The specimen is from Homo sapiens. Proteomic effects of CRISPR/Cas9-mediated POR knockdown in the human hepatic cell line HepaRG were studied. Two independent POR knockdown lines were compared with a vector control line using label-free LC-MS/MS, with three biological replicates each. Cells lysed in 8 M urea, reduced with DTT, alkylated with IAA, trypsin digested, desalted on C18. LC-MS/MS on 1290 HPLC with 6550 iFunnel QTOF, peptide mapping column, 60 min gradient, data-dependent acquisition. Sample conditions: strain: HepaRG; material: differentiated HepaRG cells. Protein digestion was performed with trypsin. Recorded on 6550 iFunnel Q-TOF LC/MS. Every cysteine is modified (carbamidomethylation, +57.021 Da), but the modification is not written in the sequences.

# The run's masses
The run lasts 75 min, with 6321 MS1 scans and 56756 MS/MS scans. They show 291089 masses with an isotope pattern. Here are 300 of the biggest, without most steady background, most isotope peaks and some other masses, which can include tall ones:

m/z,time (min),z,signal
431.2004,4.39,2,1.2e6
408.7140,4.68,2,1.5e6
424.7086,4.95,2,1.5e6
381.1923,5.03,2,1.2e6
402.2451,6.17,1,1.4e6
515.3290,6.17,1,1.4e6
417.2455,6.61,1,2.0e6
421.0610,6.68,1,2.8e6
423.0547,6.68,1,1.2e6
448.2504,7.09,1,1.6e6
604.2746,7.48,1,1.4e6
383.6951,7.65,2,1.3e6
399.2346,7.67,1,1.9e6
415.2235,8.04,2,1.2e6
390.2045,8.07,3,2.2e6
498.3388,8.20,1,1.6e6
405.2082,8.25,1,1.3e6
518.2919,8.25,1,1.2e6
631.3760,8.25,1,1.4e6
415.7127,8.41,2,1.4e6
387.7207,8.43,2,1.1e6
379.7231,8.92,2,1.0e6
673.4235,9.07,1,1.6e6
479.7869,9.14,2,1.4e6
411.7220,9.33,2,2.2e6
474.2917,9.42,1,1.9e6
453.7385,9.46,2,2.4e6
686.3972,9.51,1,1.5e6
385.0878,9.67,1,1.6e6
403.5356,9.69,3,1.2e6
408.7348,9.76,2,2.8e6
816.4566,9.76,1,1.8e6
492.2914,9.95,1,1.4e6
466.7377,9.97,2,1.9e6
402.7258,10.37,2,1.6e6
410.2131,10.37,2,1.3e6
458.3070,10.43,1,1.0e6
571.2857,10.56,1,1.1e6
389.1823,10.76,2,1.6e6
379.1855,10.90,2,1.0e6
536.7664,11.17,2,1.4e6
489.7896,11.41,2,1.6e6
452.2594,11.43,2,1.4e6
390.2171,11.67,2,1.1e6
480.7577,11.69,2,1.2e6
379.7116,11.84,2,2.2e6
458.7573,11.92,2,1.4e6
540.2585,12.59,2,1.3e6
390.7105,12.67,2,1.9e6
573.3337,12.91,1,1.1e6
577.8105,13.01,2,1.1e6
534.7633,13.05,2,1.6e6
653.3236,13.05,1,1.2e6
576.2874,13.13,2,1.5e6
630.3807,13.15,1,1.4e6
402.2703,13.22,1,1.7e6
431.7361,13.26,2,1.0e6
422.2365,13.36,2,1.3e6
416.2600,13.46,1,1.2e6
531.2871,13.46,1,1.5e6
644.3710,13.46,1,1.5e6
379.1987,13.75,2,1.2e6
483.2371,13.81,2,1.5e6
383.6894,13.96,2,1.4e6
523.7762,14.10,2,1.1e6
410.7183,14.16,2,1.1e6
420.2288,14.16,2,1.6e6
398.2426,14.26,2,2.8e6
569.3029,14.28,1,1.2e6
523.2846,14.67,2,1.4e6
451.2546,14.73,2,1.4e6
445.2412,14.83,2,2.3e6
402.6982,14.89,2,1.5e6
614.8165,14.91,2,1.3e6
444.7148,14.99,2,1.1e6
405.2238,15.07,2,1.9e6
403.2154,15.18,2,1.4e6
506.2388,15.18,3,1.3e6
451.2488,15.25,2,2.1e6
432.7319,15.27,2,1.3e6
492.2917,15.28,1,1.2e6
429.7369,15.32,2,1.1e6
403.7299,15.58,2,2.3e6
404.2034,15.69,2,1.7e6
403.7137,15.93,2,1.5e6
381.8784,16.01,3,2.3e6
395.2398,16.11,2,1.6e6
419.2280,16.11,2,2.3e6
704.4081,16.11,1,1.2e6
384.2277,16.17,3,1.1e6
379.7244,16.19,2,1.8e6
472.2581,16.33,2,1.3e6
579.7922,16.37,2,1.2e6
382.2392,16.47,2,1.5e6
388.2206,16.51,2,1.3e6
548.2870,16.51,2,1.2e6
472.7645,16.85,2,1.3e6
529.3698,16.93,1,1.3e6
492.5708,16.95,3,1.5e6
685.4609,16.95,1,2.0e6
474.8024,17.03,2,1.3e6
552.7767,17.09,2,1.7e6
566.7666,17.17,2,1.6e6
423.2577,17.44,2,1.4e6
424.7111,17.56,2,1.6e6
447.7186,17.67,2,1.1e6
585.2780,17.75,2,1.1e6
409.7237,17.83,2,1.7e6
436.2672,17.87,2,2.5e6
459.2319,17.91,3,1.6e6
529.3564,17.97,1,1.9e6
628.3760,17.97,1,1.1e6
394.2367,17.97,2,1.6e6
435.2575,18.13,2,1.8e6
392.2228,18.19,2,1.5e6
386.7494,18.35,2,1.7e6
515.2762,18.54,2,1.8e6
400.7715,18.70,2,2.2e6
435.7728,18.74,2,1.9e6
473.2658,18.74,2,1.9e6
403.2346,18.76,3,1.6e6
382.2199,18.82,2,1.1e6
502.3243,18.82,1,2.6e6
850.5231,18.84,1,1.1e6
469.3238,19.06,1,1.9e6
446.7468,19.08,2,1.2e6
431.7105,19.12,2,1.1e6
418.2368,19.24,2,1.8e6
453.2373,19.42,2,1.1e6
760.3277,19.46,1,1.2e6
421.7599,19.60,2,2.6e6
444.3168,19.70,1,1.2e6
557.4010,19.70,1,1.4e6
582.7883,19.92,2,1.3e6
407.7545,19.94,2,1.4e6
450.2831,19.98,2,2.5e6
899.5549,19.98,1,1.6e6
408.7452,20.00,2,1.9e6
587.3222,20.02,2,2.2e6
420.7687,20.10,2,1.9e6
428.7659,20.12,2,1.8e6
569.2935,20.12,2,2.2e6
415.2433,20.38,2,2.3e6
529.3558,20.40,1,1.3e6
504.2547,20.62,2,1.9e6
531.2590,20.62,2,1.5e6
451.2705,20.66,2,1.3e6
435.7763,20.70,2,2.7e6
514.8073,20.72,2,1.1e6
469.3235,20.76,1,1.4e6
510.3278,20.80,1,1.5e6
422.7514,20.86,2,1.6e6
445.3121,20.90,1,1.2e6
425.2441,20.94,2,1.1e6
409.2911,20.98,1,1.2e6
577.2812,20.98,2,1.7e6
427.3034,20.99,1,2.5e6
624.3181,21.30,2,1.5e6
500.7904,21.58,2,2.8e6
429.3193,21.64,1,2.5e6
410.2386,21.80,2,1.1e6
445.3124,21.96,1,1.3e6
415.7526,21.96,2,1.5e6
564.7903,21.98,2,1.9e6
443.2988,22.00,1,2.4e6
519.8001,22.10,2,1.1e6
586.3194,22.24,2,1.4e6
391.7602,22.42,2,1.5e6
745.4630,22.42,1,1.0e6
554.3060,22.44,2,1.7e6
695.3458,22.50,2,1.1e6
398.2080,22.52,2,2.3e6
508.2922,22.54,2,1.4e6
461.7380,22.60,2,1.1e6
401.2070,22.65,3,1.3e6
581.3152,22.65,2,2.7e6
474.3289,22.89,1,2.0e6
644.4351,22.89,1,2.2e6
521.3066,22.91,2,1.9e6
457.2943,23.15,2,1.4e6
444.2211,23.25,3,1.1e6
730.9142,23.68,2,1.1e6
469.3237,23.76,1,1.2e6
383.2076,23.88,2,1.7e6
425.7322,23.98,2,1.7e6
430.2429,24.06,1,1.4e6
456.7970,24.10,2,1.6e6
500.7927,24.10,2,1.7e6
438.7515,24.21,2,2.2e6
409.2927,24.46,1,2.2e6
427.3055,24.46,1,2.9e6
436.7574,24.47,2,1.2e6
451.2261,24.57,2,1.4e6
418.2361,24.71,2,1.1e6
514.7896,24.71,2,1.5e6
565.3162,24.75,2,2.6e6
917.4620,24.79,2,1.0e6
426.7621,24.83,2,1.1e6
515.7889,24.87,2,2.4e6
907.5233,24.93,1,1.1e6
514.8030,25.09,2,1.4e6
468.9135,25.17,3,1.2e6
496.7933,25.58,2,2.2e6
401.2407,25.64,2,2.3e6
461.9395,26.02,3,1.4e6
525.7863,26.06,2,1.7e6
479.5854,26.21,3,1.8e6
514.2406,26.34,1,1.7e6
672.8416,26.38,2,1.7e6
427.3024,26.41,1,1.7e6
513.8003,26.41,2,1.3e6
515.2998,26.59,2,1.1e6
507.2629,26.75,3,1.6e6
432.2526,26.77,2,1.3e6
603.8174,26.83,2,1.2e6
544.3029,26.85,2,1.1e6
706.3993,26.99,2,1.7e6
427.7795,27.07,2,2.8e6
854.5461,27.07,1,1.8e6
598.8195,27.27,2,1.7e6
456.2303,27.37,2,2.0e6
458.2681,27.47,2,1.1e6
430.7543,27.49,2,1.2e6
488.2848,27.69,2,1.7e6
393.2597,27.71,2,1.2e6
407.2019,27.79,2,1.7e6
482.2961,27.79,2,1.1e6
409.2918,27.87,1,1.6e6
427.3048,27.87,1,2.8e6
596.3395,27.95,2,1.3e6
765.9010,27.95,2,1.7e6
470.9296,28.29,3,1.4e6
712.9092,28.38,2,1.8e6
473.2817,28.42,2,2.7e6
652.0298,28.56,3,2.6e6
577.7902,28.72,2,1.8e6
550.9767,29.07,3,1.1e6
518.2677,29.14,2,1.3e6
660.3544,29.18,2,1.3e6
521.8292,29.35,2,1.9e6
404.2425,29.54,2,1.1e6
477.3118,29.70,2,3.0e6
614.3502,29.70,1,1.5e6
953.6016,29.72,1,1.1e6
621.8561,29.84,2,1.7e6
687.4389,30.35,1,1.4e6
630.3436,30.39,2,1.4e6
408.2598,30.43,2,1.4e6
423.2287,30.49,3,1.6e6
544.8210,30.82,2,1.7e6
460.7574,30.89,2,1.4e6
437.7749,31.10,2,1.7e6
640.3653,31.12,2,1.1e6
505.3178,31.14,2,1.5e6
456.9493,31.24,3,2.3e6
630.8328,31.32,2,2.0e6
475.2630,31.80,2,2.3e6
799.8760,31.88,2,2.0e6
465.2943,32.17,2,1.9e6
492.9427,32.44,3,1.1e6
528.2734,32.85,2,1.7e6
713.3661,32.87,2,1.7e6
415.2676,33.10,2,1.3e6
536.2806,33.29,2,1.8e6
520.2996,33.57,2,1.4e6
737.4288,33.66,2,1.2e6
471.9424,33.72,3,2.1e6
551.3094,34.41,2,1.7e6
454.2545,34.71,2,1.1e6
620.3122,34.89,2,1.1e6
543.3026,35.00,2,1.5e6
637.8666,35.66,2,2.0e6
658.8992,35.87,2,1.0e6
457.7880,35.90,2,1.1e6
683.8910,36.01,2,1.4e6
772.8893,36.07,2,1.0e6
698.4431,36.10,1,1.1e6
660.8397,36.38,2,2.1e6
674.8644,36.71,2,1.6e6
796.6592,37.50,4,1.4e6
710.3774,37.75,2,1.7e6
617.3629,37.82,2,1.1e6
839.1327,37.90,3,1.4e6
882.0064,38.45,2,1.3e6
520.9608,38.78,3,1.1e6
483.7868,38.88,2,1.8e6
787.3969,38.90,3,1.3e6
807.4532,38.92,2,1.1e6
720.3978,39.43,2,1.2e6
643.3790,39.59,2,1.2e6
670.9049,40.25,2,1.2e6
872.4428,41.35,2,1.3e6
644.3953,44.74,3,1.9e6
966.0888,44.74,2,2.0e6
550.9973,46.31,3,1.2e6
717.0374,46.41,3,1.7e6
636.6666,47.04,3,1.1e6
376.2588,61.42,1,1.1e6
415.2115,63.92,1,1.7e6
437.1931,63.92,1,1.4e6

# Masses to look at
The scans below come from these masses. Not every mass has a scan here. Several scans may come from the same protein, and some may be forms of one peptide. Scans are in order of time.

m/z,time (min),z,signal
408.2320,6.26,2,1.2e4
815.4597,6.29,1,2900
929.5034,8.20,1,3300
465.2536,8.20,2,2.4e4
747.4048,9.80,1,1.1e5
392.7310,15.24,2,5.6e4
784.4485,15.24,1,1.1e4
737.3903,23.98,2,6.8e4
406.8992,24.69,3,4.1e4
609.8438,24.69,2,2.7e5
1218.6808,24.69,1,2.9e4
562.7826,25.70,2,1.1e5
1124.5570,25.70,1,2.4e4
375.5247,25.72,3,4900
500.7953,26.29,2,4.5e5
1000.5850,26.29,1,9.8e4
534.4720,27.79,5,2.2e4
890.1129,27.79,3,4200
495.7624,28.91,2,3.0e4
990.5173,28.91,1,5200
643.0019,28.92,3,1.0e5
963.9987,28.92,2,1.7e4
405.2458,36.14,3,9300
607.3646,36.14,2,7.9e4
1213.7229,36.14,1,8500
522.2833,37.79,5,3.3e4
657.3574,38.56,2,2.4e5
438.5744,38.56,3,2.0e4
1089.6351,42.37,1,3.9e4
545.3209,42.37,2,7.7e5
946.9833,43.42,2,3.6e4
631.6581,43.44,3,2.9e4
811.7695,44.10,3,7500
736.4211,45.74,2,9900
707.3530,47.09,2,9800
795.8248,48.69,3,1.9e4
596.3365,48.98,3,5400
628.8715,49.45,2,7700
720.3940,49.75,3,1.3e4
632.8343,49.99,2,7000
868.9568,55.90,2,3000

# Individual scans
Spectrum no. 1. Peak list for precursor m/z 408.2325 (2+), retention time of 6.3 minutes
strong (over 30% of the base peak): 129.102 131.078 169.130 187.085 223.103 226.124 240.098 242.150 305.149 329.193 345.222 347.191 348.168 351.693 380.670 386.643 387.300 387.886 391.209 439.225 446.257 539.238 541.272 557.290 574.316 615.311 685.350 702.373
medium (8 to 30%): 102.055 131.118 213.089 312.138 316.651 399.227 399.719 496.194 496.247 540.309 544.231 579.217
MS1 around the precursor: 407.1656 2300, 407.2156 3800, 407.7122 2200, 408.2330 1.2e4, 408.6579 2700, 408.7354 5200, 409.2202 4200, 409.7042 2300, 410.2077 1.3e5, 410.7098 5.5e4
Peak annotations: immonium E at 102.06, y1-H2O at 129.10, b2 at 242.15, y3 at 347.19, y6 2+ at 351.69, precursor-H2O 2+ at 399.23, precursor-NH3 2+ at 399.72, y4 at 446.26, b5 at 540.31, y5-NH3 at 557.29, y5 at 574.32, y6-NH3 at 685.35, y6 at 702.37
Putative peptide: LQQVAEK (very strong, 99%)
From: UDP-N-acetylhexosamine pyrophosphorylase (UAP1, Q16222)

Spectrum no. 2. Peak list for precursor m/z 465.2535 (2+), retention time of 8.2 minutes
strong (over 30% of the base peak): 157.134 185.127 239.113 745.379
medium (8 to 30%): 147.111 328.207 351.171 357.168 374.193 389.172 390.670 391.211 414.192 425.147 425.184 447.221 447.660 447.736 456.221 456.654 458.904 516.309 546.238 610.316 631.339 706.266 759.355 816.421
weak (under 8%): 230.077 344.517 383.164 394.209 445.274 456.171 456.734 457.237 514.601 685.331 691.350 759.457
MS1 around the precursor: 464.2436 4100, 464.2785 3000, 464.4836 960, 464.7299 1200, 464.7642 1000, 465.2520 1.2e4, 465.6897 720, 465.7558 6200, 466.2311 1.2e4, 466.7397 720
Peak annotations: y1 at 147.11, a2 at 157.13, b2 at 185.13, internal ND at 230.08, b4 at 414.19, y4 at 445.27, precursor-NH3 2+ at 456.73, y5 at 516.31, y6 at 631.34, y7 at 745.38, y8 at 816.42
Putative peptide: LANDAAQVK (very strong, 99%)
From: ATP-dependent translocase ABCB1 (ABCB1, P08183)

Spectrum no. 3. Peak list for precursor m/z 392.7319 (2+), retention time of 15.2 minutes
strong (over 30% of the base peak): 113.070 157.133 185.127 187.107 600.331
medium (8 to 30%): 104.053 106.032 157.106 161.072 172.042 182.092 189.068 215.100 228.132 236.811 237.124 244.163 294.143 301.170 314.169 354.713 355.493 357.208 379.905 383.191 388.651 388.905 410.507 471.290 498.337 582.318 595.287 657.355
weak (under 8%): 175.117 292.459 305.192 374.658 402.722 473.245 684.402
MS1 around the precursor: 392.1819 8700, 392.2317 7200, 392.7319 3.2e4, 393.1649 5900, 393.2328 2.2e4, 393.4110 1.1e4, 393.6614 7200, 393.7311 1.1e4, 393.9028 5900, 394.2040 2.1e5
Peak annotations: a2 at 157.13, b2 at 185.13, internal LN at 228.13, y2 at 244.16, b3 at 314.17, y6 2+ at 357.21, y4 at 471.29, y5-H2O at 582.32, y5 at 600.33
Putative peptide: AIELNPK (strong, 85%)
From: Regulator of microtubule dynamics protein 1 (RMDN1, Q96DB5) (or a close relative)

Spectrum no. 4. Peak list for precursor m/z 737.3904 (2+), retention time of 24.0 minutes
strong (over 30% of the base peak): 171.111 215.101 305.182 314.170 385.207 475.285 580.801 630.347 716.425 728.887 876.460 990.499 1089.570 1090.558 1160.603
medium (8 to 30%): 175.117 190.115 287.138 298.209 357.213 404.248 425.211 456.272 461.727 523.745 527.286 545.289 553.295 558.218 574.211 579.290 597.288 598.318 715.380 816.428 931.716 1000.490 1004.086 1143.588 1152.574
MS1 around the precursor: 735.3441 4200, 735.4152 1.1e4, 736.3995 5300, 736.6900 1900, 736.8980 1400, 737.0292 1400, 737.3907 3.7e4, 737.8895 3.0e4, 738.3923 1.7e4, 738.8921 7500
Peak annotations: internal VA at 171.11, b2 at 215.10, y3 at 305.18, b3 at 314.17, a4 at 357.21, b4 at 385.21, y4 at 404.25, y5 at 475.29, y11 2+ at 545.29, y12 2+ at 580.80, b6 at 598.32, y13 2+ at 630.35, y8 at 716.43, y9 at 876.46, y10 at 990.50, y11 at 1089.57, y12-NH3 at 1143.59, b12-NH3 at 1152.57, y12 at 1160.60
Putative peptide: VDVAVNCAGIAVASK (very strong, 99%)
From: 3-hydroxyacyl-CoA dehydrogenase type-2 (HSD17B10, Q99714)

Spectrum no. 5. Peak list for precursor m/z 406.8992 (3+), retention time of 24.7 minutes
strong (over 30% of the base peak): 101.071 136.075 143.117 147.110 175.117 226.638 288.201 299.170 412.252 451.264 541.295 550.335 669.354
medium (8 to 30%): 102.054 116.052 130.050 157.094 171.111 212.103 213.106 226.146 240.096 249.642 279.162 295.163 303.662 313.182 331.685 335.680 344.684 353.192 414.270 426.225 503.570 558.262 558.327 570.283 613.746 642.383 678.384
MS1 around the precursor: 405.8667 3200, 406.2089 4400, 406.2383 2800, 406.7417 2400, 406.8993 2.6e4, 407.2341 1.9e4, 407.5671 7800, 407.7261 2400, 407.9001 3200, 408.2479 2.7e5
Peak annotations: immonium Q at 101.07, immonium E at 102.05, immonium Y at 136.08, a2 at 143.12, b2 at 171.11, y1 at 175.12, y2 at 288.20, b3 at 299.17, b4 at 412.25, y3 at 451.26, b5 at 541.30, y4 at 550.34, b6 at 669.35, y5 at 678.38
Putative peptide: VAQLEQVYIR (very strong, 99%)
From: Small nuclear ribonucleoprotein Sm D3 (SNRPD3, P62318)

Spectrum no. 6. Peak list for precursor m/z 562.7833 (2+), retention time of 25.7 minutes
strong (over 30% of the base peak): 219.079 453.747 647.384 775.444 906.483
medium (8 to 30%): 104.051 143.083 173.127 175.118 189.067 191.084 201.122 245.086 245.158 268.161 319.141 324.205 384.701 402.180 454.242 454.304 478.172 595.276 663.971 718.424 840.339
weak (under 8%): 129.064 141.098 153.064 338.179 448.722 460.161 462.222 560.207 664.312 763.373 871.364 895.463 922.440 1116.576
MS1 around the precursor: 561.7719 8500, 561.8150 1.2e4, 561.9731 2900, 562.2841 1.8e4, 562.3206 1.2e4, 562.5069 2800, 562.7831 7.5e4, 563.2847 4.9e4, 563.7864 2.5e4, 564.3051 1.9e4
Peak annotations: immonium M at 104.05, internal GA at 129.06, y1 at 175.12, internal MG at 189.07, a2 at 191.08, b2 at 219.08, y2 at 338.18, y8 2+ at 453.75, b5-H2O at 460.16, b5 at 478.17, y5 at 647.38, y6 at 718.42, y7 at 775.44, y8 at 906.48
Putative peptide: SMMGAPIVYR (very strong, 99%)
From: Acyl-coenzyme A synthetase ACSM2A, mitochondrial (ACSM2A, Q08AH3) (or a close relative)

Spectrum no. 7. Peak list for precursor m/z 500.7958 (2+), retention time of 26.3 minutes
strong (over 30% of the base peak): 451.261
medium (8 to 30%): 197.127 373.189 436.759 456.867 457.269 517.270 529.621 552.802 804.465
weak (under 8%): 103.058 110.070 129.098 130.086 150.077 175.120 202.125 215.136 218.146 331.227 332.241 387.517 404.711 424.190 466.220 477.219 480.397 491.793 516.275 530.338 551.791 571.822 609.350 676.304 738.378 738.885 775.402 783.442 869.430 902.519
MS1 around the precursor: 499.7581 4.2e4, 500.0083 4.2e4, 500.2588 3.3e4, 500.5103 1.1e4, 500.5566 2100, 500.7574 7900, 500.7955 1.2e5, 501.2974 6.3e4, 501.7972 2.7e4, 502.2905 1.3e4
Peak annotations: y1-NH3 at 130.09, b2 at 197.13, y2 at 218.15, y3 at 331.23, y9 2+ at 451.26, precursor-H2O 2+ at 491.79, b8 at 783.44, y8 at 804.47
Putative peptide: VPGATMLLAK (strong, 90%)
From: Methylmalonate-semialdehyde/malonate-semialdehyde dehydrogenase [acylating], mitochondrial (ALDH6A1, Q02252)

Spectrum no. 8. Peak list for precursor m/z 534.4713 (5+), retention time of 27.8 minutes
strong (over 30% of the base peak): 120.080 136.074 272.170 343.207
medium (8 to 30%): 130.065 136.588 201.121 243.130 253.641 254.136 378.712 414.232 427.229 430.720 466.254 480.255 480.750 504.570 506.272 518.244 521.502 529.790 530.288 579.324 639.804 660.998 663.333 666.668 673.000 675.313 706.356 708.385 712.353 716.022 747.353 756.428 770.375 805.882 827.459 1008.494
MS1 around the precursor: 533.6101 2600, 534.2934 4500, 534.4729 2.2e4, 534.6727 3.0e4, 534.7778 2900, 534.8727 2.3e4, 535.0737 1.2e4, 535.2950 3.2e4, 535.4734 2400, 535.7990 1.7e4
Peak annotations: immonium F at 120.08, immonium Y at 136.07, y2 2+ at 136.59, internal IS at 201.12, y4 2+ at 253.64, y2 at 272.17, y3 at 343.21, b8 2+ at 430.72, b9 2+ at 480.26, y13 3+ at 504.57, y4 at 506.27, b10 2+ at 529.79, b11 2+ at 579.32, b7-NH3 at 706.36, y13-H2O 2+ at 747.35, y14 2+ at 805.88, b19 2+ at 1008.49
Putative peptide: LGISNHTHVVVYDGEHLGSFYAPR (strong, 90%)
From: Thiosulfate sulfurtransferase (TST, Q16762)

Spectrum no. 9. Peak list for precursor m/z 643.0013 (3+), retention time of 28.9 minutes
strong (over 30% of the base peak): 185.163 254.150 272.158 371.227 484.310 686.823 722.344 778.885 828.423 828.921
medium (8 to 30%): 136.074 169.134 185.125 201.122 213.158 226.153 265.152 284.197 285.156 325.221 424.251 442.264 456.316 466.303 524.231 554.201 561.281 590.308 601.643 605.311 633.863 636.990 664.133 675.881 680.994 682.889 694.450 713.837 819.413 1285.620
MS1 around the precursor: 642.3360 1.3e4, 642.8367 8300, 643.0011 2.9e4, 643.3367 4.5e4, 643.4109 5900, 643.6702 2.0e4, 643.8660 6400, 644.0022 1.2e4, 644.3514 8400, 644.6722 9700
Peak annotations: internal IV-CO at 185.16, internal SI at 201.12, internal IV at 213.16, b3-H2O at 254.15, b3 at 272.16, internal VLA at 284.20, b4 at 371.23, a5 at 456.32, b5-H2O at 466.30, b5 at 484.31, y17 3+ at 590.31, precursor-H2O 3+ at 636.99, y13 2+ at 686.82, y14-NH3 2+ at 713.84, y14 2+ at 722.34, y15 2+ at 778.89, y16-H2O 2+ at 819.41, y16 2+ at 828.42, y12 at 1285.62
Putative peptide: GTIVLASPGWTTHSISDGK (strong, 90%)
From: Prostaglandin reductase 1 (PTGR1, Q14914)

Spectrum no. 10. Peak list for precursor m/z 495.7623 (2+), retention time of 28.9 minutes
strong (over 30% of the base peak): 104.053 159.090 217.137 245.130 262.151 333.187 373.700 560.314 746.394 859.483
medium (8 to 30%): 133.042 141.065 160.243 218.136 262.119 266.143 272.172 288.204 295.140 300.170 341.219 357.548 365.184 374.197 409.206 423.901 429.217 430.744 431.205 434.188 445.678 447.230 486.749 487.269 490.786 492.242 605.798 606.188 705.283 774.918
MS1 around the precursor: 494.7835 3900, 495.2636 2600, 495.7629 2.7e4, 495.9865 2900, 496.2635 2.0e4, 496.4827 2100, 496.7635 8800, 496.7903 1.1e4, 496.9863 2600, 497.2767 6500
Peak annotations: immonium M at 104.05, immonium W at 159.09, a2 at 217.14, b2 at 245.13, y2 at 262.15, internal LW at 300.17, y3 at 333.19, y6-NH3 2+ at 365.18, y6 2+ at 373.70, y4-H2O at 429.22, y4 at 447.23, y5 at 560.31, y6 at 746.39, y7 at 859.48
Putative peptide: MLWLNASR (very strong, 99%)
From: FACT complex subunit SSRP1 (SSRP1, Q08945)

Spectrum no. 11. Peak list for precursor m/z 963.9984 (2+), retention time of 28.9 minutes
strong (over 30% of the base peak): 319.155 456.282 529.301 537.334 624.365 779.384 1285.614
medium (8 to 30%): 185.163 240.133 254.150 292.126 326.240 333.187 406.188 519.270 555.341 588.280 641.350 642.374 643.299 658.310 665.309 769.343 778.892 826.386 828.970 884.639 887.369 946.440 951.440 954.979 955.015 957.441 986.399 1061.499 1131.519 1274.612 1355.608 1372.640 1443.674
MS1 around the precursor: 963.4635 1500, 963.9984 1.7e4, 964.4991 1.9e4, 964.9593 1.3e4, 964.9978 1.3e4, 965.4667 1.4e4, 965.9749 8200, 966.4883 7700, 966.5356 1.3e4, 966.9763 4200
Peak annotations: b3-H2O at 254.15, y3 at 319.16, internal IVL at 326.24, y4 at 406.19, y5 at 519.27, b6-H2O at 537.33, b6 at 555.34, y6-H2O at 588.28, b7-H2O at 624.37, b7 at 642.37, y12 2+ at 643.30, y15 2+ at 778.89, y8-H2O at 826.39, precursor-H2O 2+ at 954.98, y10 at 1131.52, y12 at 1285.61, y13-NH3 at 1355.61, y13 at 1372.64, y14 at 1443.67
Putative peptide: GTIVLASPGWTTHSISDGK (strong, 90%)
From: Prostaglandin reductase 1 (PTGR1, Q14914)

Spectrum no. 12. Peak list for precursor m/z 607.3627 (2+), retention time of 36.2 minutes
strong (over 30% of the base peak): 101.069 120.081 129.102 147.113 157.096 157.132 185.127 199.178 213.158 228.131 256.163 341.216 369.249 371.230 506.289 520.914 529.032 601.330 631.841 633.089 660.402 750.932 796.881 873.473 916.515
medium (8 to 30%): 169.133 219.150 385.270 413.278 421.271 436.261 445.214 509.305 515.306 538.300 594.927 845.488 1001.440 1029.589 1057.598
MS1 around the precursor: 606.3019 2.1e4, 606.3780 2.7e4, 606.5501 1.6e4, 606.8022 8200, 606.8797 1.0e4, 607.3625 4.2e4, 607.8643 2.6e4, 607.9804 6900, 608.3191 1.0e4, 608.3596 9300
Peak annotations: a2 at 157.13, b2 at 185.13, b4 at 369.25, y10 2+ at 515.31, y6 at 660.40, y8 at 845.49, y9 at 916.52, y10 at 1029.59
Putative peptide: ALLANALTSALR (strong, 90%)
From: Transmembrane protein 33 (TMEM33, P57088)

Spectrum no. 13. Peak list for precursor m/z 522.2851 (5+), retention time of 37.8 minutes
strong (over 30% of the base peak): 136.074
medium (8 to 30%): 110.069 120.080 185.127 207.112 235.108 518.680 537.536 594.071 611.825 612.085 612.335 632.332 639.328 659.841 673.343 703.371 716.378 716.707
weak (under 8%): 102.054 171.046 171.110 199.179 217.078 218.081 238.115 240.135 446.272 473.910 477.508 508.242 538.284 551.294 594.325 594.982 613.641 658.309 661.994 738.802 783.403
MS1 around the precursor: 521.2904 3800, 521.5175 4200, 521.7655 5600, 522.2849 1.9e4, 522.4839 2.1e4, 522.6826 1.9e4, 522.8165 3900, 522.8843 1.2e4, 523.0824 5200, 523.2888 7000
Peak annotations: immonium E at 102.05, immonium H at 110.07, immonium F at 120.08, immonium Y at 136.07, internal AL at 185.13, a2 at 207.11, b2 at 235.11, y4 at 446.27, precursor-H2O 5+ at 518.68, y6 at 632.33, y7 at 703.37, y19 3+ at 716.38, y19 3+ 13C at 716.71
Putative peptide: YALLPHLYTLFHQAHVAGETVAR (weak, 60%)
From: Lysosomal alpha-glucosidase (GAA, P10253), if the peptide is right

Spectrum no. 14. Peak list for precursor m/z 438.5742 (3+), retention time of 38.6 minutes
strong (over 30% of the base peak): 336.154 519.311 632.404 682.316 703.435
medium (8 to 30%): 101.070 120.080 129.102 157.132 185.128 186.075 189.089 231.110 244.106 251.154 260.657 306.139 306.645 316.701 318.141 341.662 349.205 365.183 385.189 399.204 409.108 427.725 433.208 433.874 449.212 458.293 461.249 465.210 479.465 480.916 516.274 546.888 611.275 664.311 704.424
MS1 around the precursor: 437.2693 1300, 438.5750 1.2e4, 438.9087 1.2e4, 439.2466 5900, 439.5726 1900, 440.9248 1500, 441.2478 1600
Peak annotations: immonium Q at 101.07, immonium F at 120.08, y1-H2O at 129.10, internal AL-CO at 157.13, internal AL at 185.13, b2 at 189.09, y5-H2O 2+ at 251.15, y6 2+ at 316.70, b3-H2O at 318.14, b3 at 336.15, y3 at 349.21, b4-H2O at 465.21, y5 at 519.31, b5 at 611.28, y6 at 632.40, b6-H2O at 664.31, b6 at 682.32, y7 at 703.44
Putative peptide: TSFFQALGITTK (very strong, 99%)
From: Large ribosomal subunit protein uL10 (RPLP0, P05388) (or a close relative)

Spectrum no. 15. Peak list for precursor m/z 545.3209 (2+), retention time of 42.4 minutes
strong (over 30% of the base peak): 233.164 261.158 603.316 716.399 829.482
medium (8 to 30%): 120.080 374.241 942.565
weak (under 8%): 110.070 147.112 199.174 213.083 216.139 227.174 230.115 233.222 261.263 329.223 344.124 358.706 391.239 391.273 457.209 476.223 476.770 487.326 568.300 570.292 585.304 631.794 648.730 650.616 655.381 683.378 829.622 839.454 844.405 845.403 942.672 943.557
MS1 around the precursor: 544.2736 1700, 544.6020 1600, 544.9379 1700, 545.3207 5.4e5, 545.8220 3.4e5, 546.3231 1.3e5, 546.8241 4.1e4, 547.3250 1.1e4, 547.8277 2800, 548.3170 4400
Peak annotations: immonium F at 120.08, y1 at 147.11, internal LI at 227.17, a2 at 233.16, b2 at 261.16, internal PDM at 344.12, y6 2+ at 358.71, b3 at 374.24, y3 at 391.24, internal LPDM at 457.21, b4 at 487.33, y5-H2O at 585.30, y5 at 603.32, y6 at 716.40, y7 at 829.48, y8 at 942.57
Putative peptide: FLILPDMLK (very strong, 99%)
From: Small nuclear ribonucleoprotein Sm D3 (SNRPD3, P62318)

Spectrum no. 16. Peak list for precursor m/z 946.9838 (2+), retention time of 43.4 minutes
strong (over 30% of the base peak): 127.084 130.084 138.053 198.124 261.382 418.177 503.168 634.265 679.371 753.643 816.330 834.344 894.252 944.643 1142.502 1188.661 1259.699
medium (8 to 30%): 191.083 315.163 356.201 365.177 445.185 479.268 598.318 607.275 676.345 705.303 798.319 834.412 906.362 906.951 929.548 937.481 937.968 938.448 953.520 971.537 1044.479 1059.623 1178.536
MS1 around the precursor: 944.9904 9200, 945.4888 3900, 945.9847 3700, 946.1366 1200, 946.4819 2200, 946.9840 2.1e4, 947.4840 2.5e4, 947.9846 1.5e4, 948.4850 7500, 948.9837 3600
Peak annotations: y1-NH3 at 130.08, a2 at 191.08, internal SIN at 315.16, y4 at 479.27, b6-H2O at 503.17, b7 at 634.27, y6 at 679.37, b8 at 705.30, b9-H2O at 816.33, b9 at 834.34, precursor-H2O 2+ at 937.97, b11 at 1044.48, y10 at 1059.62, y11 at 1188.66, y12 at 1259.70
Putative peptide: SMMGGGLAEIPGLSINFAK (strong, 90%)
From: Peroxisomal multifunctional enzyme type 2 (HSD17B4, P51659)

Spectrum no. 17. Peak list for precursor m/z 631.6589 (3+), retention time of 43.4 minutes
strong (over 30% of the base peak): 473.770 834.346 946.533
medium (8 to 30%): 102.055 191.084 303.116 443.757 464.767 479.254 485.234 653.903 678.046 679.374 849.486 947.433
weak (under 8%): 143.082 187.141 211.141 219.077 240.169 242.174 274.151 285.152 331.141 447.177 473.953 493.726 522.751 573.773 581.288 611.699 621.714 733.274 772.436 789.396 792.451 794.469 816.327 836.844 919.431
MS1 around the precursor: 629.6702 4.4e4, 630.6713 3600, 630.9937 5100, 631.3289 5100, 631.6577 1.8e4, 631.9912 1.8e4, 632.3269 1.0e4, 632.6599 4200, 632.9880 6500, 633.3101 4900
Peak annotations: immonium E at 102.06, a2 at 191.08, b2 at 219.08, y9-H2O 2+ at 464.77, y9 2+ at 473.77, y4 at 479.25, y6 at 679.37, y16 2+ at 772.44, y7 at 792.45, b9-H2O at 816.33, b9 at 834.35, y8 at 849.49, a10 at 919.43, y9 at 946.53, b10 at 947.43
Putative peptide: SMMGGGLAEIPGLSINFAK (strong, 90%)
From: Peroxisomal multifunctional enzyme type 2 (HSD17B4, P51659)

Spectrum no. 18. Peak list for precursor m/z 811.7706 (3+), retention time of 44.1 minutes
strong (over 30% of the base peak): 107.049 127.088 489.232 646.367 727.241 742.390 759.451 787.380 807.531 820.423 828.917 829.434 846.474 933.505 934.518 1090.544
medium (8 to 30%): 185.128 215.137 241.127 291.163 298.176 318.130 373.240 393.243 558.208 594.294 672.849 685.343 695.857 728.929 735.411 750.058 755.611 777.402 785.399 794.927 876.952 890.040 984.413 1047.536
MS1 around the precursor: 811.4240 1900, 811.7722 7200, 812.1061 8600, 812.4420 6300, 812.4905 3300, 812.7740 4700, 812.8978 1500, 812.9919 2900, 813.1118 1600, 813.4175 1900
Peak annotations: internal TL at 215.14, internal PVT at 298.18, b2 at 318.13, b8 2+ at 489.23, b10 2+ at 594.29, y5 at 646.37, y13 2+ at 728.93, b13-NH3 2+ at 742.39, y6 at 759.45, b15-H2O 2+ at 828.92, y7 at 846.47, y8 at 933.51, b9 at 1090.54
Putative peptide: (carb)-HHGPQTLYLPVTLSSIPVFQR (very weak, 25%)
From: Neutral alpha-glucosidase AB (GANAB, Q14697), if the peptide is right

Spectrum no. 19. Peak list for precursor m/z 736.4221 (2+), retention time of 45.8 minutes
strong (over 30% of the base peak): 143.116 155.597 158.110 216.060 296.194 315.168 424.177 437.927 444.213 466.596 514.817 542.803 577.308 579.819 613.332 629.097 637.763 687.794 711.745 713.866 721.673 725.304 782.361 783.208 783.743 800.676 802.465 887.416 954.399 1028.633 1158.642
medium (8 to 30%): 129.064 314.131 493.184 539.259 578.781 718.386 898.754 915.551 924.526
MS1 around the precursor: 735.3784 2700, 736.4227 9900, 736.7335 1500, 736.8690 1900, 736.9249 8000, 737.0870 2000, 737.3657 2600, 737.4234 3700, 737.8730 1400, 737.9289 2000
Peak annotations: b3 at 315.17, b4 at 444.21, y9 2+ at 514.82, y7 at 802.47, y8 at 915.55, y9 at 1028.63
Putative peptide: (carb)-GTIEILSDVQLIK (very weak, 35%)
From: Large ribosomal subunit protein uL10 (RPLP0, P05388) (or a close relative), if the peptide is right

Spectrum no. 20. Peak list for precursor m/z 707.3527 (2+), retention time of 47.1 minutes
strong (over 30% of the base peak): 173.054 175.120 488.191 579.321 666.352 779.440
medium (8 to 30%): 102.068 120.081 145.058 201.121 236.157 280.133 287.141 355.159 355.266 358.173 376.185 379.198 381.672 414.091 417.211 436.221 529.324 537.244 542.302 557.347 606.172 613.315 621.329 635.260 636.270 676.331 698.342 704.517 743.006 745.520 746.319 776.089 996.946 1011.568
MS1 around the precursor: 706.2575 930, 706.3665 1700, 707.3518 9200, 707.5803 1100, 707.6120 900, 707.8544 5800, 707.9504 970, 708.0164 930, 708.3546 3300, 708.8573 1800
Peak annotations: immonium F at 120.08, a1 at 145.06, b1 at 173.05, y1 at 175.12, internal LS at 201.12, b3-H2O at 355.16, internal DFI at 376.19, b4 at 488.19, y4 at 579.32, y10 2+ at 621.33, b5 at 635.26, y5 at 666.35, precursor-H2O 2+ at 698.34, y6 at 779.44
Putative peptide: (carb)-ELSDFISYLQR (strong, 90%)
From: Protein disulfide-isomerase A3 (PDIA3, P30101)

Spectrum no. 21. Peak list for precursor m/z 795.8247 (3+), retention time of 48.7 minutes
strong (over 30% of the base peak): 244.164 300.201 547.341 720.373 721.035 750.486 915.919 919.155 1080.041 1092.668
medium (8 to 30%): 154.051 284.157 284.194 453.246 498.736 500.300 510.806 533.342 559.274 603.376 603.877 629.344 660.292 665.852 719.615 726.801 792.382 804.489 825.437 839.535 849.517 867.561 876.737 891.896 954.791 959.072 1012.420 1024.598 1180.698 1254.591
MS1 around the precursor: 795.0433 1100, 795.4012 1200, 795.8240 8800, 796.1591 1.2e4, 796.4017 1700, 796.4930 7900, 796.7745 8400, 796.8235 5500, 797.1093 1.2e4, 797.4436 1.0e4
Peak annotations: y2 at 244.16, internal AVL at 284.19, y11 2+ at 603.38, y11 2+ 13C at 603.88, b7-H2O at 750.49, b8 at 839.54, b10 at 1024.60, y10 at 1092.67, b12 at 1180.70
Putative peptide: (carb)-LLGKVTIAQGGVLPNIQAVLLPK (very weak, 20%) or LLGK(carb)VTIAQGGVLPNIQAVLLPK (very weak, 10%)
From: Histone H2A type 2-A (H2AC18, Q6FI13) (or a close relative), if the peptide is right

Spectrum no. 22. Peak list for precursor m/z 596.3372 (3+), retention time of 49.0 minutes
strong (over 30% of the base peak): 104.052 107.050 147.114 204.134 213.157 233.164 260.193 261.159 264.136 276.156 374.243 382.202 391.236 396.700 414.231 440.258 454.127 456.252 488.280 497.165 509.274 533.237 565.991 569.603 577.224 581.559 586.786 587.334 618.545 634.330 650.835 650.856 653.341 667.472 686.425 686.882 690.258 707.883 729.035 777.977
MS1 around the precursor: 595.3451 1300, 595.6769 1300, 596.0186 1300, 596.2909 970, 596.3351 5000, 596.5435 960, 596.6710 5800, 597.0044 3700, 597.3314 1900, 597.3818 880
Compared with scan 15, the neutral mass is about 697.36 Da heavier. Shared peaks include scan 15's b2, b3, y1 and y3.
Peak annotations: immonium M at 104.05, y1 at 147.11, a2 at 233.16, y2 at 260.19, b2 at 261.16, b3 at 374.24, y3 at 391.24, y7-NH3 2+ at 414.23, y4 at 488.28, y11 2+ at 650.84
Putative peptide: FLILPDMLK(carb)NAPMLK (weak, 60%) or FLILPDMLKNAPMLK(carb) (very weak, 15%)
From: Small nuclear ribonucleoprotein Sm D3 (SNRPD3, P62318), if the peptide is right

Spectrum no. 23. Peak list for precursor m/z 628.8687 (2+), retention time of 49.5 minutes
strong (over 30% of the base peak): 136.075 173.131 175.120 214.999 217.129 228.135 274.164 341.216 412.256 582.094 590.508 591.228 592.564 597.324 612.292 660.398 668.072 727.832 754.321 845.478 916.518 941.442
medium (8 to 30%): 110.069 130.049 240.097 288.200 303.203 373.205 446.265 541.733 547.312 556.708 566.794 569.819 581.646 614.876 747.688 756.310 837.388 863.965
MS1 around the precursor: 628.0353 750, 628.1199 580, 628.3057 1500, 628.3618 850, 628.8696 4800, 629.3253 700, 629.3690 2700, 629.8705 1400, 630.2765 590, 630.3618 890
Against scan 12, the neutral mass is about 43.01 Da heavier. Recurring here: scan 12's y6, y8 and y9. Moved by the same mass: that scan's b2 to 228.14, b4 to 412.26.
Peak annotations: y1 at 175.12, b2 at 228.14, y2 at 288.20, b3 at 341.22, internal ALTS at 373.21, b4 at 412.26, y4 at 446.27, y5 at 547.31, b6 at 597.32, y6 at 660.40, y8 at 845.48, y9 at 916.52
Putative peptide: (carb)-ALLANALTSALR (strong, 90%)
From: Transmembrane protein 33 (TMEM33, P57088)

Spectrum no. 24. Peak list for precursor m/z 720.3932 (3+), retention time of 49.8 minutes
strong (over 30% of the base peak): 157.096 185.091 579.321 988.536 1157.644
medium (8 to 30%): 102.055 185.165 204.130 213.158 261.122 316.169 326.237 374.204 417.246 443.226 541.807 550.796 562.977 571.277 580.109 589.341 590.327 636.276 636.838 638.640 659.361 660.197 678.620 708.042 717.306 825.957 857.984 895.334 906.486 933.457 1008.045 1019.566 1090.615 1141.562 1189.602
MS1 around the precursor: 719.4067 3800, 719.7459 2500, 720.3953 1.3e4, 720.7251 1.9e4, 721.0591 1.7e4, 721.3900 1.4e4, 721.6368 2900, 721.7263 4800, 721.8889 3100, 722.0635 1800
Peak annotations: a2 at 157.10, b2 at 185.09, y2 at 204.13, internal PYI at 374.20, y11 2+ at 579.32, y6-NH3 at 589.34, y16 2+ at 857.98, y11 at 1157.64
Putative peptide: SPPYIFSPIPFLGHAIAFGK (weak, 60%)
From: Lanosterol 14-alpha demethylase (CYP51A1, Q16850), if the peptide is right

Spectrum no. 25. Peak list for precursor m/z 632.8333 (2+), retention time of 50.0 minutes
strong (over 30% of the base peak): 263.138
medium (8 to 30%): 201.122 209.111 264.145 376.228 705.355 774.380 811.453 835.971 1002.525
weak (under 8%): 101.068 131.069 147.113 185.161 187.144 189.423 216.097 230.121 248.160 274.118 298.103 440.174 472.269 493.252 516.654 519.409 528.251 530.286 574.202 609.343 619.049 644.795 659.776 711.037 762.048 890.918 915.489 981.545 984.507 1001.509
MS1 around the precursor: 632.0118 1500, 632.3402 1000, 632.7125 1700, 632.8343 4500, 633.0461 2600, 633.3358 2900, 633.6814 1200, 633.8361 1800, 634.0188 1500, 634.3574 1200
Peak annotations: y2 at 263.14, y3 at 376.23, b6 at 705.36, b7-H2O at 774.38, b9-H2O at 984.51, b9 at 1002.53
Putative peptide: SPPYIFSPIPF (weak, 60%)
From: Lanosterol 14-alpha demethylase (CYP51A1, Q16850), if the peptide is right

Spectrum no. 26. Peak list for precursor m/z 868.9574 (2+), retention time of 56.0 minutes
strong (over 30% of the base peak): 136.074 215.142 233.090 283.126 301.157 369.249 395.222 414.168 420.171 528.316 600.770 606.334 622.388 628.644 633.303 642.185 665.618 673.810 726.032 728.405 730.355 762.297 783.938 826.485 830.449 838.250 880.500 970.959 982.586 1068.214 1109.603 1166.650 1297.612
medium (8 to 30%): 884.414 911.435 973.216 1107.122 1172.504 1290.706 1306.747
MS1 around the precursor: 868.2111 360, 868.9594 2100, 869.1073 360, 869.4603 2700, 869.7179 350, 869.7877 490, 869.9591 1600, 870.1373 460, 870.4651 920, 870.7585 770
Peak annotations: immonium Y at 136.07, y2 at 283.13, y3 at 414.17, b9 at 826.49, y7 at 911.44, b11 at 1109.60
Putative peptide: VPLIGFAGAPWTLMTY (moderate, 80%)
From: Uroporphyrinogen decarboxylase (UROD, P06132), if the peptide is right

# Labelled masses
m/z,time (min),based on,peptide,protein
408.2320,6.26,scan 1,LQQVAEK,UAP1
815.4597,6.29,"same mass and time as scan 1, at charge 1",LQQVAEK,UAP1
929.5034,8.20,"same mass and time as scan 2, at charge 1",LANDAAQVK,ABCB1
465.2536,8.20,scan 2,LANDAAQVK,ABCB1
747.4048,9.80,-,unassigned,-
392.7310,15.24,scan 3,AIELNPK,RMDN1 (or a close relative)
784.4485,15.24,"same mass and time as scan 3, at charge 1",AIELNPK,RMDN1 (or a close relative)
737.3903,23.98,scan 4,VDVAVNCAGIAVASK,HSD17B10
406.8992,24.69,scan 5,VAQLEQVYIR,SNRPD3
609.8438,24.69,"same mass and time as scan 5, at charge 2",VAQLEQVYIR,SNRPD3
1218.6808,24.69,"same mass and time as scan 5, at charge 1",VAQLEQVYIR,SNRPD3
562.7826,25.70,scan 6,SMMGAPIVYR,ACSM2A (or a close relative)
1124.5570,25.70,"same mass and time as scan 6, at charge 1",SMMGAPIVYR,ACSM2A (or a close relative)
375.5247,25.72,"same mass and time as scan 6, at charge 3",SMMGAPIVYR,ACSM2A (or a close relative)
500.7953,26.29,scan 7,VPGATMLLAK,ALDH6A1
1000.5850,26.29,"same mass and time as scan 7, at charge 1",VPGATMLLAK,ALDH6A1
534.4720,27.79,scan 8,LGISNHTHVVVYDGEHLGSFYAPR,TST
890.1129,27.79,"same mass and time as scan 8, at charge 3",LGISNHTHVVVYDGEHLGSFYAPR,TST
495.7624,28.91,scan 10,MLWLNASR,SSRP1
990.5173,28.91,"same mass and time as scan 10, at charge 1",MLWLNASR,SSRP1
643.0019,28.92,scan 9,GTIVLASPGWTTHSISDGK,PTGR1
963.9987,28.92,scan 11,GTIVLASPGWTTHSISDGK,PTGR1
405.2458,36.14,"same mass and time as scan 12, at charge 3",ALLANALTSALR,TMEM33
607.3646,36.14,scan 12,ALLANALTSALR,TMEM33
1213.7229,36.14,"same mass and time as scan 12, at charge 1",ALLANALTSALR,TMEM33
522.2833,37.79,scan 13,YALLPHLYTLFHQAHVAGETVAR (uncertain),"GAA, if the peptide is right"
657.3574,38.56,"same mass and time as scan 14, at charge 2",TSFFQALGITTK,RPLP0 (or a close relative)
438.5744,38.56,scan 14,TSFFQALGITTK,RPLP0 (or a close relative)
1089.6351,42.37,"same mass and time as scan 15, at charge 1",FLILPDMLK,SNRPD3
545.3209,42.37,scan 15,FLILPDMLK,SNRPD3
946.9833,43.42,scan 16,SMMGGGLAEIPGLSINFAK,HSD17B4
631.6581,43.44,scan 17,SMMGGGLAEIPGLSINFAK,HSD17B4
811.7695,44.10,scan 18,(carb)-HHGPQTLYLPVTLSSIPVFQR (only a guess),"GANAB, if the peptide is right"
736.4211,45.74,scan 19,(carb)-GTIEILSDVQLIK (only a guess),"RPLP0 (or a close relative), if the peptide is right"
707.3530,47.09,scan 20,(carb)-ELSDFISYLQR,PDIA3
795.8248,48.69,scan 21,(carb)-LLGKVTIAQGGVLPNIQAVLLPK (only a guess),"H2AC18 (or a close relative), if the peptide is right"
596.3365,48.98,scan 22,FLILPDMLK(carb)NAPMLK (uncertain),"SNRPD3, if the peptide is right"
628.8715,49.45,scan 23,(carb)-ALLANALTSALR,TMEM33
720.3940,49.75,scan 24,SPPYIFSPIPFLGHAIAFGK (uncertain),"CYP51A1, if the peptide is right"
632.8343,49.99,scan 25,SPPYIFSPIPF (uncertain),"CYP51A1, if the peptide is right"
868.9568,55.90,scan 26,VPLIGFAGAPWTLMTY (uncertain),"UROD, if the peptide is right"

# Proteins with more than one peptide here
- Scans 5 and 15: 2 peptides of Small nuclear ribonucleoprotein Sm D3 (SNRPD3, P62318). These scans cover residues 55-64 and 70-78 of its 126 residues. Scan 22 may belong here too.